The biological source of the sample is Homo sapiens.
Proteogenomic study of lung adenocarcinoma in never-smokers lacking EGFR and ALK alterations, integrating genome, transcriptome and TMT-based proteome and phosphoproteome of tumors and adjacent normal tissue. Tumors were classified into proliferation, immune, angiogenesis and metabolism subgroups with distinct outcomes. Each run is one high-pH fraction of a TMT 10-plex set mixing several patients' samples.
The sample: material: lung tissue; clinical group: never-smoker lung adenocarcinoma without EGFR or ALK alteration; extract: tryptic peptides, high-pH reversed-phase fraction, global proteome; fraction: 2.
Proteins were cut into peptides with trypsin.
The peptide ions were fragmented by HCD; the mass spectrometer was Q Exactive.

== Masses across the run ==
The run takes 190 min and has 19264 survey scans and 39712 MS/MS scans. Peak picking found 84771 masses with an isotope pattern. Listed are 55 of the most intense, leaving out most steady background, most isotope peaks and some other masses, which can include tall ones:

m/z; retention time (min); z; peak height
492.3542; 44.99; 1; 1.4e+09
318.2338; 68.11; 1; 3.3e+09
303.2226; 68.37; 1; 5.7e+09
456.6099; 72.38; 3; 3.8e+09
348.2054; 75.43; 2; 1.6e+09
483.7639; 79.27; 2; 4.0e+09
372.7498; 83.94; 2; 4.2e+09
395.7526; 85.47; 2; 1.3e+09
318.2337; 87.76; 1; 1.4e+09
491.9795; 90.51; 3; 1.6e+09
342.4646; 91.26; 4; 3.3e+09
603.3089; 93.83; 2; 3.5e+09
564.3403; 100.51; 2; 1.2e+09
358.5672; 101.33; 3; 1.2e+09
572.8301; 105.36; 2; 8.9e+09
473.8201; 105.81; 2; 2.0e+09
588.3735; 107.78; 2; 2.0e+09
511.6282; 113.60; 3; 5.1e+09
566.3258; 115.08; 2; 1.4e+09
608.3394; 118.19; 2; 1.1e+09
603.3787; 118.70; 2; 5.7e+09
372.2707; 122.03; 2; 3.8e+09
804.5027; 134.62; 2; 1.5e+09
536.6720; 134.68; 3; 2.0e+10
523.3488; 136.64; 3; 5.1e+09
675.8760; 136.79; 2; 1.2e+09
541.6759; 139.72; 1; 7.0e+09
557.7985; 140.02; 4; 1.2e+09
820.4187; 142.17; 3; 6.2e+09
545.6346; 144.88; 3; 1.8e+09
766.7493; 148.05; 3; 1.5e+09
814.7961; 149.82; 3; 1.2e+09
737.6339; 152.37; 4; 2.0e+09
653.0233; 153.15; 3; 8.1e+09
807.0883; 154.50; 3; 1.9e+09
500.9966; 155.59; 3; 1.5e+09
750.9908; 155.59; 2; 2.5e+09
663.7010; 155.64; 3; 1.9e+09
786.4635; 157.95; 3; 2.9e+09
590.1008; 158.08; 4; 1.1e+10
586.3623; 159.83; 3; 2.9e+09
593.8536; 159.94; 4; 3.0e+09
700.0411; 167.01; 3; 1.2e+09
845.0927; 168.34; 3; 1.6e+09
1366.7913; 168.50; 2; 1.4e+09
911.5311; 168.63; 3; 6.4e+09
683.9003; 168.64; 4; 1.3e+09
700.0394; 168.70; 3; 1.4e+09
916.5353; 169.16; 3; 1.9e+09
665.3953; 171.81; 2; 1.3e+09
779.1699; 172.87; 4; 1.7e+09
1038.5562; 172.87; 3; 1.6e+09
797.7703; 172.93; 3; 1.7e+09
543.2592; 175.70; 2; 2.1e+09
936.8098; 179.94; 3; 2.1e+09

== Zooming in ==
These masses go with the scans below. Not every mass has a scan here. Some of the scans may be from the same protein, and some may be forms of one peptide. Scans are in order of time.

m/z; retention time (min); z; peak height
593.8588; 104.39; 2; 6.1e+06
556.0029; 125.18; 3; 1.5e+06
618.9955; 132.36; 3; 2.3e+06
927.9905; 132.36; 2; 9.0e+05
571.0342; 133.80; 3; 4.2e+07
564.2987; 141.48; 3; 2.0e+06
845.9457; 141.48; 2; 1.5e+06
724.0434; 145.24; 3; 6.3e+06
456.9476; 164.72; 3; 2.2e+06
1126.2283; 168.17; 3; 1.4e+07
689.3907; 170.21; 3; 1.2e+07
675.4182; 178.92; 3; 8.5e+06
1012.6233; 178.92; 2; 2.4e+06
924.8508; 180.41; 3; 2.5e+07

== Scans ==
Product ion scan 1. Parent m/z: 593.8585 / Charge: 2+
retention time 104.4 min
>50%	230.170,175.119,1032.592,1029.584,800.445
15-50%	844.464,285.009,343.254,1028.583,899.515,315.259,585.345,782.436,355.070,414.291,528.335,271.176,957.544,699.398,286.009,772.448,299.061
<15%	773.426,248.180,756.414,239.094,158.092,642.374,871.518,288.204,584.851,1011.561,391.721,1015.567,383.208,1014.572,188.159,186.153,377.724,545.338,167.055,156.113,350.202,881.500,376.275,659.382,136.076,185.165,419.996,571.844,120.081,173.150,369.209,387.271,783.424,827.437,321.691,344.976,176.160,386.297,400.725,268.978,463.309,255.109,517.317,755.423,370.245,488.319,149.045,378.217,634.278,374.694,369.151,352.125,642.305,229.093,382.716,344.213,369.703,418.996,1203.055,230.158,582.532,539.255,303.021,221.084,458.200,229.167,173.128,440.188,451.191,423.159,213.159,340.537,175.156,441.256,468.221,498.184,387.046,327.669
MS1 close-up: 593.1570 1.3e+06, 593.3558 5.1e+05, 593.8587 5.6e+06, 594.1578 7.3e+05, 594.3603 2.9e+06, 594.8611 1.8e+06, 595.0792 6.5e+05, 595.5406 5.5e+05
Peak annotations: 175.119: y1, 288.204: y2, 387.271: y3, 488.319: y4, 545.338: y5, 659.382: y6, 773.426: y7, 844.464: y8, 343.254: b1, 414.291: b2, 528.335: b3, 642.374: b4, 699.398: b5, 800.445: b6, 899.515: b7, 158.092: y1-NH3, 271.176: y2-NH3, 370.245: y3-NH3, 827.437: y8-NH3, 782.436: b6-H2O, 783.424: b6-NH3, 881.500: b7-H2O, 315.259: a1, 386.297: a2, 772.448: a6, 871.518: a7, 584.851: parent-H2O^2, 585.345: parent-NH3^2, 185.165: int(VL-CO), 213.159: int(VL), 229.093: int(NN), 230.170: cleaved tag
Peptide: [+229.1629]-LANNGTVLR (0.99)
From: 5'-nucleotidase domain-containing protein 1 (NT5DC1, Q5TFE4)

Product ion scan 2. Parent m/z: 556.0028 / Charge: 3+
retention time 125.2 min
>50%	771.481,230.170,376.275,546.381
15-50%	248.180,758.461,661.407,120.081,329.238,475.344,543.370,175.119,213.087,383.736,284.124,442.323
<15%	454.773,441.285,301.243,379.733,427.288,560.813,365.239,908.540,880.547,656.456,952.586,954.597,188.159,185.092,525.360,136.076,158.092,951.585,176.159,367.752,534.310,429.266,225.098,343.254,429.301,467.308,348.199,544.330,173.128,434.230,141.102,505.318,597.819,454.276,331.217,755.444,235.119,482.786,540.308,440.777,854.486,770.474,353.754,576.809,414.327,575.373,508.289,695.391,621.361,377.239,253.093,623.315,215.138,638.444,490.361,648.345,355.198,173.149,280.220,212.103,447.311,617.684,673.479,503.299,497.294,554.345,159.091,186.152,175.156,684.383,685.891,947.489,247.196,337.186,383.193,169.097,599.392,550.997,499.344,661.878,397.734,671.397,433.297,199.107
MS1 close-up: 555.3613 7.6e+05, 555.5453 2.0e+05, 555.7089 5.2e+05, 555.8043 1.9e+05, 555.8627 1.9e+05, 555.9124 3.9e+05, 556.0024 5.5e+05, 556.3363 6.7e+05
Peak annotations: 376.275: y1, 475.344: y2, 546.381: y3, 661.407: y4, 758.461: y5, 379.733: y5^2, 329.238: b1, 442.323: b2, 543.370: b3, 656.456: b4, 771.481: b5, 908.540: b6, 454.773: b6^2, 503.299: b7^2, 560.813: b8^2, 525.360: b3-H2O, 638.444: b4-H2O, 301.243: a1, 414.327: a2, 880.547: a6, 185.092: int(PD-CO), 213.087: int(PD), 215.138: int(LT), 225.098: int(DH-CO), 235.119: int(HP), 253.093: int(DH), 284.124: int(PDA), 383.193: int(PDAV), 230.170: cleaved tag
Peptide: [+229.1629]-VLTLDHPDAVK[+229.1629] (0.99)
From: Geranylgeranyl pyrophosphate synthase (GGPS1, O95749)

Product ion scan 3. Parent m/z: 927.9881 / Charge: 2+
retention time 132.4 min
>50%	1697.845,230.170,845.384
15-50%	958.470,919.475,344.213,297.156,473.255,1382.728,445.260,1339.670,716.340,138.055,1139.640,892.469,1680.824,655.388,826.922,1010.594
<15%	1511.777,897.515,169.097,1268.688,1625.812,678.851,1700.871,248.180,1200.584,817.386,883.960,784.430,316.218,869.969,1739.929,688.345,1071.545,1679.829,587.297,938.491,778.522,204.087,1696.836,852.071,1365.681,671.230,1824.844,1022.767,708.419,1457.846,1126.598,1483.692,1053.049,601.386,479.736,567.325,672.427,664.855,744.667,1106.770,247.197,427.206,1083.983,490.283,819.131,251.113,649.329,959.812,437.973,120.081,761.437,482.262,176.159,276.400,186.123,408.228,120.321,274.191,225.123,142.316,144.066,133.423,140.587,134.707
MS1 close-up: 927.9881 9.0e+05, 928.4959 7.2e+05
Peak annotations: 655.388: y6, 784.430: y7, 897.515: y8, 1010.594: y9, 1139.640: y10, 1268.688: y11, 1382.728: y12, 1511.777: y13, 344.213: b1, 473.255: b2, 587.297: b3, 716.340: b4, 845.384: b5, 958.470: b6, 1071.545: b7, 1200.584: b8, 678.851: b9^2, 826.922: b12^2, 482.262: y5-NH3, 1339.670: b9-NH3, 316.218: a1, 445.260: a2, 688.345: a4, 817.386: a5, 919.475: parent-NH3^2, 169.097: int(PA), 297.156: int(PAQ), 230.170: cleaved tag
Peptide: [+229.1629]-NENEEILERPAQLA (0.99)
From: LIM domain and actin-binding protein 1 (LIMA1, Q9UHB6)

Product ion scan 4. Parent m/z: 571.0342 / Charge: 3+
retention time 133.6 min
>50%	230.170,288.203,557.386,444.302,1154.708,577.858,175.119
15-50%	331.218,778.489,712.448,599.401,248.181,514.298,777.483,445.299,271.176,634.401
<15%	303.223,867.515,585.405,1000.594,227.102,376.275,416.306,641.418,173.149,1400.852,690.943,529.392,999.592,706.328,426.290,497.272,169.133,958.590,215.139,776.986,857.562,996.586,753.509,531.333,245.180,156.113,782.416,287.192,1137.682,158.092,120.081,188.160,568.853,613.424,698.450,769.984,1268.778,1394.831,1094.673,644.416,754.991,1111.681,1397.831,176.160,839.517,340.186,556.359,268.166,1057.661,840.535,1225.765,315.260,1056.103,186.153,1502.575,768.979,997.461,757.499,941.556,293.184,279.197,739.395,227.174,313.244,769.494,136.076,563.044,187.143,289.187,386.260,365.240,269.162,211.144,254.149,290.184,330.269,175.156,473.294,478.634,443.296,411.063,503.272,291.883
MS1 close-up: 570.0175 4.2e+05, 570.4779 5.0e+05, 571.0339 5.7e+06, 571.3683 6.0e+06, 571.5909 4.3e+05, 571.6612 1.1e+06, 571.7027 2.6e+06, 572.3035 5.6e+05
Peak annotations: 175.119: y1, 288.203: y2, 514.298: y4, 958.590: y6, 1057.661: y7, 1154.708: y8, 577.858: y8^2, 634.401: y9^2, 690.943: y10^2, 331.218: b1, 444.302: b2, 557.386: b3, 753.509: b5, 840.535: b6, 599.401: b7^2, 712.448: b9^2, 158.092: y1-NH3, 271.176: y2-NH3, 497.272: y4-NH3, 941.556: y6-NH3, 1137.682: y8-NH3, 568.853: y8-H2O^2, 426.290: b2-H2O, 303.223: a1, 416.306: a2, 529.392: a3, 211.144: int(LP), 227.102: int(PE), 227.174: int(LL), 340.186: int(PEI), 445.299: int(SK[+229.1629]), 641.418: int(PVSK[+229.1629]), 867.515: int(PVSK[+229.1629]PE), 230.170: cleaved tag
Peptide: [+229.1629]-TLLPVSK[+229.1629]PEIR (0.99)
From: Complement C5 (C5, P01031)

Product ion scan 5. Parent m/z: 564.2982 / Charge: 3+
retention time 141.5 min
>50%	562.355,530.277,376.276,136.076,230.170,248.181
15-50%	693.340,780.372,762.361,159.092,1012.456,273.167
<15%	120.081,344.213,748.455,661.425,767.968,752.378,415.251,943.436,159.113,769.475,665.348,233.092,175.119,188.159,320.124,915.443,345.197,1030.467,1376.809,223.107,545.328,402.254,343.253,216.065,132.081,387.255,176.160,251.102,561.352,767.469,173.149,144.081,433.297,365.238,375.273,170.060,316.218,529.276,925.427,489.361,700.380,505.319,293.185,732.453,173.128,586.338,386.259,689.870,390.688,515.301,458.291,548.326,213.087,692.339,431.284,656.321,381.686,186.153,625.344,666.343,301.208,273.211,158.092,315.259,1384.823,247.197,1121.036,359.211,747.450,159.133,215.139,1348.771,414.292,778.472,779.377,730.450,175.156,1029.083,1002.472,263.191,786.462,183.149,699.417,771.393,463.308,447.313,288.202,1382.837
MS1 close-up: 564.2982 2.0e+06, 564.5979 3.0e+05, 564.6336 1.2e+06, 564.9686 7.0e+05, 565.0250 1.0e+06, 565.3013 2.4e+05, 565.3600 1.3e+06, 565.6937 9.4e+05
Peak annotations: 376.276: y1, 562.355: y2, 661.425: y3, 748.455: y4, 344.213: b1, 415.251: b2, 530.277: b3, 693.340: b4, 780.372: b5, 943.436: b6, 1030.467: b7, 545.328: y2-NH3, 273.167: y2-NH3^2, 730.450: y4-H2O, 762.361: b5-H2O, 925.427: b6-H2O, 1012.456: b7-H2O, 316.218: a1, 387.255: a2, 665.348: a4, 752.378: a5, 915.443: a6, 1002.472: a7, 223.107: int(YS-CO), 233.092: int(YS-H2O), 251.102: int(YS), 136.076: imm. Y, 159.092: imm. W, 230.170: cleaved tag
Peptide: [+229.1629]-NADYSYSVWK[+229.1629] (0.99)
From: Complement C5 (C5, P01031)

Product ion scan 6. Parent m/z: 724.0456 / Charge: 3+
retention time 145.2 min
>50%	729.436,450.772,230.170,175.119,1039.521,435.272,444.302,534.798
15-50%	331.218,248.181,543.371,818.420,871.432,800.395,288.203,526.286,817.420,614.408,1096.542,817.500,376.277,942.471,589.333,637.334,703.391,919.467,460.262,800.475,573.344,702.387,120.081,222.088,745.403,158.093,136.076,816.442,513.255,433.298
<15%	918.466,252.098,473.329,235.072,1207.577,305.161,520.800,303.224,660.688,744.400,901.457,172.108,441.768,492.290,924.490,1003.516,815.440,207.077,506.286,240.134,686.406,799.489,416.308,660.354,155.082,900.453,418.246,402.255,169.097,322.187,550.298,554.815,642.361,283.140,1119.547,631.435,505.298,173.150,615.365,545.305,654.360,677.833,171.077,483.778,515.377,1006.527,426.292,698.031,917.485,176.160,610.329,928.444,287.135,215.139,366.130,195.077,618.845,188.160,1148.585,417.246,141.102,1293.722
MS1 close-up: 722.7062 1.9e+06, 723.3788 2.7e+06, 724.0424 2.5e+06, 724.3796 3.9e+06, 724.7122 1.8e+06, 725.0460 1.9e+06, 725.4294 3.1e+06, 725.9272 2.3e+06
Peak annotations: 175.119: y1, 331.218: y2, 800.475: y6, 444.302: b2, 573.344: b3, 702.387: b4, 817.420: b5, 1207.577: b8, 158.093: y1-NH3, 426.292: b2-H2O, 800.395: b5-NH3, 416.308: a2, 120.081: imm. F, 136.076: imm. Y, 230.170: cleaved tag
Peptide: [+229.1629]-LTEEN[+0.9840]GFWYLDQIRR (0.70); or [+229.1629]-LTEENGFWYLDQIRR via the M+1 peak (0.20)
Deamidation and a 13C precursor both add about 1 Da.
From: Arylamine N-acetyltransferase 1 (NAT1, P18440)

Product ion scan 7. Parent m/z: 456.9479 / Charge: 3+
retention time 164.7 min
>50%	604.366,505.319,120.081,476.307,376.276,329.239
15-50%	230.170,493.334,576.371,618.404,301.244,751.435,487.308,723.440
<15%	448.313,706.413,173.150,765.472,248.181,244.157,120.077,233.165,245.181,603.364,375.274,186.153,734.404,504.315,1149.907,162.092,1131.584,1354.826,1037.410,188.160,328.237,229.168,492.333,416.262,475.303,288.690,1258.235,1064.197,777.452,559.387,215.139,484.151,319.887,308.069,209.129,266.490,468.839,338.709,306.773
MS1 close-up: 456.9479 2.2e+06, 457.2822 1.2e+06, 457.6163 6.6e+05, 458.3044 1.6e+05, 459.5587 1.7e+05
Peak annotations: 376.276: y1, 505.319: y2, 618.404: y3, 765.472: y4, 329.239: b1, 476.307: b2, 604.366: b3, 751.435: b4, 487.308: y2-H2O, 244.157: y2-H2O^2, 734.404: b4-NH3, 301.244: a1, 448.313: a2, 576.371: a3, 723.440: a4, 120.081: imm. F, 230.170: cleaved tag
Peptide: [+229.1629]-VFQFLEK[+229.1629] (0.50); or [+229.1629]-VFQFIEK[+229.1629] (0.50)
The sequence fits with Ile and with Leu.
From: Complement C5 (C5, P01031) (or a close relative)

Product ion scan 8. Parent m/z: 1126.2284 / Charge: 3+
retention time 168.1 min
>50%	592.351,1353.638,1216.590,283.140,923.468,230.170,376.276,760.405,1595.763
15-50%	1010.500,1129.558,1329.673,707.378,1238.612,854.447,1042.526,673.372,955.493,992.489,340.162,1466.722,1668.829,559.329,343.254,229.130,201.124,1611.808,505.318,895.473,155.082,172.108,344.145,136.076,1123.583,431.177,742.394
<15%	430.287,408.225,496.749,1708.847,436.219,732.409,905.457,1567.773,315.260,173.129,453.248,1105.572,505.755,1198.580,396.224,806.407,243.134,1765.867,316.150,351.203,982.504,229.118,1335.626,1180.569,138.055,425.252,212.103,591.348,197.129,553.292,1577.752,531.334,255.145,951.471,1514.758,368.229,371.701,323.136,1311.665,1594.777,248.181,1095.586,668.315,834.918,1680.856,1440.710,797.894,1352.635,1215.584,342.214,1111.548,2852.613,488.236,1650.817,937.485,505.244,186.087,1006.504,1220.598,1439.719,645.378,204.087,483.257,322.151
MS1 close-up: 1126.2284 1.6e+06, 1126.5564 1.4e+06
Peak annotations: 376.276: y1, 505.318: y2, 592.351: y3, 707.378: y4, 854.447: y5, 955.493: y6, 1042.526: y7, 1129.558: y8, 1216.590: y9, 1329.673: y10, 1514.758: y12, 1611.808: y13, 806.407: y13^2, 1668.829: y14, 834.918: y14^2, 343.254: b1, 430.287: b2, 559.329: b3, 673.372: b4, 760.405: b5, 923.468: b6, 1010.500: b7, 1123.583: b8, 1238.612: b9, 1353.638: b10, 1466.722: b11, 1595.763: b12, 1708.847: b13, 1765.867: b14, 937.485: y6-H2O, 1111.548: y8-H2O, 1198.580: y9-H2O, 1311.665: y10-H2O, 1439.719: y11-H2O, 1440.710: y11-NH3, 1594.777: y13-NH3, 797.894: y13-NH3^2, 1650.817: y14-H2O, 742.394: b5-H2O, 905.457: b6-H2O, 992.489: b7-H2O, 1105.572: b8-H2O, 1220.598: b9-H2O, 1335.626: b10-H2O, 1577.752: b12-H2O, 315.260: a1, 531.334: a3, 645.378: a4, 732.409: a5, 895.473: a6, 982.504: a7, 1095.586: a8, 1567.773: a12, 1680.856: a13, 155.082: int(GP), 173.129: int(SL-CO), 186.087: int(GQ), 201.124: int(SL), 212.103: int(GPG), 229.118: int(LD), 243.134: int(LE), 283.140: int(PGQ), 316.150: int(SLD), 340.162: int(GPGQ), 344.145: int(LDD), 396.224: int(PGQL), 431.177: int(SLDD), 483.257: int(PGQLS), 136.076: imm. Y, 230.170: cleaved tag
Peptide: [+229.1629]-ISENSYSLDDLEIGPGQLSSSTFDSEK[+229.1629] (0.99)
From: LIM domain and actin-binding protein 1 (LIMA1, Q9UHB6)

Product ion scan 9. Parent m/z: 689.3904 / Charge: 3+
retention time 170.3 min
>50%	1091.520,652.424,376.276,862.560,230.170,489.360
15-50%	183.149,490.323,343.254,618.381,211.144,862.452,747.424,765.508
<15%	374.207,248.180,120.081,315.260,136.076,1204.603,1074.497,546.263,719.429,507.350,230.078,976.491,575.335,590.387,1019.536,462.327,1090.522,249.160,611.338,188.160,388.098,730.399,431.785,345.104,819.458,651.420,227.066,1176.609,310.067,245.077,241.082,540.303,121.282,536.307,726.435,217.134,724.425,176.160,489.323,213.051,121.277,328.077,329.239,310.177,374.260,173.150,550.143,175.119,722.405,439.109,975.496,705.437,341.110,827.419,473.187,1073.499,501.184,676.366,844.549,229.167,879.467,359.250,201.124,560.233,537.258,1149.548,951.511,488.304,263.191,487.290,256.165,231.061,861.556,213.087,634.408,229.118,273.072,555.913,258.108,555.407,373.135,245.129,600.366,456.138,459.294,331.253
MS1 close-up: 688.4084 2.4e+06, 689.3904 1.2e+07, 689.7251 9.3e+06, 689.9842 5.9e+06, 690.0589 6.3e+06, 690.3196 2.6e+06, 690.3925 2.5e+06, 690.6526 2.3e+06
Peak annotations: 376.276: y1, 489.360: y2, 652.424: y3, 765.508: y4, 862.560: y5, 431.785: y5^2, 343.254: b1, 490.323: b2, 618.381: b3, 747.424: b4, 862.452: b5, 976.491: b6, 1091.520: b7, 1204.603: b8, 359.250: y1-NH3, 600.366: b3-H2O, 730.399: b4-NH3, 1074.497: b7-NH3, 315.260: a1, 462.327: a2, 590.387: a3, 719.429: a4, 1176.609: a8, 183.149: int(IP-CO), 201.124: int(DI-CO), 211.144: int(IP), 227.066: int(ED-H2O), 229.118: int(DI), 230.078: int(DN), 245.077: int(ED), 258.108: int(QE), 345.104: int(DND), 373.135: int(QED), 374.207: int(PLY), 487.290: int(IPLY), 120.081: imm. F, 136.076: imm. Y, 230.170: cleaved tag
Peptide: [+229.1629]-LFQEDNDIPLYLK[+229.1629] (0.99)
From: Cytochrome c oxidase subunit 7A1, mitochondrial (COX7A1, P24310)

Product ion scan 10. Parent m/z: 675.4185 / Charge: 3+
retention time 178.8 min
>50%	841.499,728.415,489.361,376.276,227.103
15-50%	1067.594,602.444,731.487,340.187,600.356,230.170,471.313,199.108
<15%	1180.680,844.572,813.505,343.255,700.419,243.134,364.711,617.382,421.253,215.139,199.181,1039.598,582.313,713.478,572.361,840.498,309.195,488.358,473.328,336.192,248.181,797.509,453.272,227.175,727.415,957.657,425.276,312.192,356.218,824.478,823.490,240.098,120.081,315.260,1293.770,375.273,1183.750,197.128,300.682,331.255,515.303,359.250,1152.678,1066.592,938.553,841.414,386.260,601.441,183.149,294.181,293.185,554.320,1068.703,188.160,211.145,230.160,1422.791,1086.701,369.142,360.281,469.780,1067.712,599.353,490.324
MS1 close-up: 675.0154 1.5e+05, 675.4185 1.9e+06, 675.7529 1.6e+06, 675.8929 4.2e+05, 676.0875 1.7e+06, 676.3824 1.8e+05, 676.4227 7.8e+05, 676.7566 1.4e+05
Peak annotations: 376.276: y1, 489.361: y2, 602.444: y3, 731.487: y4, 844.572: y5, 957.657: y6, 1086.701: y7, 1183.750: y8, 343.255: b1, 471.313: b2, 600.356: b3, 728.415: b4, 841.499: b5, 938.553: b6, 1067.594: b7, 1180.680: b8, 1293.770: b9, 359.250: y1-NH3, 713.478: y4-H2O, 823.490: b5-H2O, 824.478: b5-NH3, 315.260: a1, 572.361: a3, 700.419: a4, 813.505: a5, 1039.598: a7, 1152.678: a8, 183.149: int(LP-CO), 199.108: int(PE-CO), 199.181: int(LL-CO), 211.145: int(LP), 215.139: int(EL-CO), 227.103: int(PE), 227.175: int(LL), 243.134: int(EL), 340.187: int(LPE), 356.218: int(ELL), 453.272: int(LPEL), 582.313: int(PELLE), 230.170: cleaved tag
Peptide: [+229.1629]-LQEQLPELLEIIK[+229.1629] (0.99)
From: Conserved oligomeric Golgi complex subunit 2 (COG2, Q14746)

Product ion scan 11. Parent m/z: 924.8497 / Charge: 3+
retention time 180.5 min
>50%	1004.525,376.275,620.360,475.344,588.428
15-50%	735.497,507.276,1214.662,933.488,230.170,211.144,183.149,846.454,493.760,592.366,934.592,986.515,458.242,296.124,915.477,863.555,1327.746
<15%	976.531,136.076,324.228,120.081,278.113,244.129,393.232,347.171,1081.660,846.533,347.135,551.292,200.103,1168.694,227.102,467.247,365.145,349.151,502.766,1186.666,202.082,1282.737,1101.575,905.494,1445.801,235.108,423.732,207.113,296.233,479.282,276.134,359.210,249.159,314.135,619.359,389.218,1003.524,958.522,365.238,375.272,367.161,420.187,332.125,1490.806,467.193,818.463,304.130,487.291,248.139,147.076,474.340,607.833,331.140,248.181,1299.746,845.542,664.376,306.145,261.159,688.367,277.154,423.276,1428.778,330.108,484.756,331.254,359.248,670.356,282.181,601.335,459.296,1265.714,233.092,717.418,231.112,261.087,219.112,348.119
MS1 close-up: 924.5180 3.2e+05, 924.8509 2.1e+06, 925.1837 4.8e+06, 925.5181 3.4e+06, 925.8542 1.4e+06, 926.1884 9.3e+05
Peak annotations: 376.275: y1, 475.344: y2, 588.428: y3, 735.497: y4, 863.555: y5, 934.592: y6, 1081.660: y7, 1168.694: y8, 1282.737: y9, 1445.801: y10, 393.232: b1, 507.276: b2, 620.360: b3, 717.418: b4, 846.454: b5, 933.488: b6, 1004.525: b7, 1101.575: b8, 1214.662: b9, 1327.746: b10, 1490.806: b11, 359.248: y1-NH3, 846.533: y5-NH3, 1265.714: y9-NH3, 1428.778: y10-NH3, 915.477: b6-H2O, 986.515: b7-H2O, 365.238: a1, 479.282: a2, 592.366: a3, 818.463: a5, 905.494: a6, 976.531: a7, 1186.666: a9, 1299.746: a10, 183.149: int(LP-CO), 200.103: int(AQ), 202.082: int(NS), 207.113: int(SF-CO), 211.144: int(LP), 219.112: int(FA), 227.102: int(PE), 235.108: int(SF), 248.139: int(QF-CO), 249.159: int(IY-CO), 261.159: int(FL), 276.134: int(QF), 277.154: int(IY), 278.113: int(YN), 282.181: int(APL), 296.124: int(PES-H2O), 306.145: int(SFA), 314.135: int(PES), 324.228: int(PLI), 331.140: int(NSF-H2O), 347.135: int(YNS-H2O), 347.171: int(FAQ), 349.151: int(NSF), 365.145: int(YNS), 389.218: int(QFL), 420.187: int(NSFA), 487.291: int(PLIY), 601.335: int(PLIYN), 688.367: int(PLIYNS), 120.081: imm. F, 136.076: imm. Y, 230.170: cleaved tag
Peptide: [+229.1629]-YNLPESAPLIYNSFAQFLVK[+229.1629] (0.99)
From: 5'-nucleotidase domain-containing protein 1 (NT5DC1, Q5TFE4)

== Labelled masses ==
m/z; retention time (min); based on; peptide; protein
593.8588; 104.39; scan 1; [+229.1629]-LANNGTVLR; NT5DC1
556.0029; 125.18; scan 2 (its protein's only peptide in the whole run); [+229.1629]-VLTLDHPDAVK[+229.1629]; GGPS1 (rests on one peptide)
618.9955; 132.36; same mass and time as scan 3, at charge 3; [+229.1629]-NENEEILERPAQLA; LIMA1
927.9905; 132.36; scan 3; [+229.1629]-NENEEILERPAQLA; LIMA1
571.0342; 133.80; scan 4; [+229.1629]-TLLPVSK[+229.1629]PEIR; C5
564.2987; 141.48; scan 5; [+229.1629]-NADYSYSVWK[+229.1629]; C5
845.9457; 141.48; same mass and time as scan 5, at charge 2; [+229.1629]-NADYSYSVWK[+229.1629]; C5
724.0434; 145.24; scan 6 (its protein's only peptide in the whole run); [+229.1629]-LTEEN[+0.9840]GFWYLDQIRR (uncertain); NAT1 (rests on one peptide)
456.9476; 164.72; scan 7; [+229.1629]-VFQFLEK[+229.1629] (I or L uncertain); C5 (or a close relative)
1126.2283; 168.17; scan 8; [+229.1629]-ISENSYSLDDLEIGPGQLSSSTFDSEK[+229.1629]; LIMA1
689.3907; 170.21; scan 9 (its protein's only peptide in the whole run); [+229.1629]-LFQEDNDIPLYLK[+229.1629]; COX7A1 (rests on one peptide)
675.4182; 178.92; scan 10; [+229.1629]-LQEQLPELLEIIK[+229.1629]; COG2
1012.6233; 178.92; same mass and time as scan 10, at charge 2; [+229.1629]-LQEQLPELLEIIK[+229.1629]; COG2
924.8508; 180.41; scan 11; [+229.1629]-YNLPESAPLIYNSFAQFLVK[+229.1629]; NT5DC1

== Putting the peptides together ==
- Scans 1 and 11: 2 peptides of 5'-nucleotidase domain-containing protein 1 (NT5DC1, Q5TFE4). These scans cover residues 24-43 and 78-86 of its 455 residues.
- Scans 3 and 8: 2 peptides of LIM domain and actin-binding protein 1 (LIMA1, Q9UHB6). These scans cover residues 224-250 and 469-482 of its 759 residues.
- Scans 4, 5 and 7: 3 peptides of Complement C5 (C5, P01031). These scans cover residues 623-629, 756-766 and 1061-1070 of its 1676 residues. 1 of the peptides could also come from a close relative.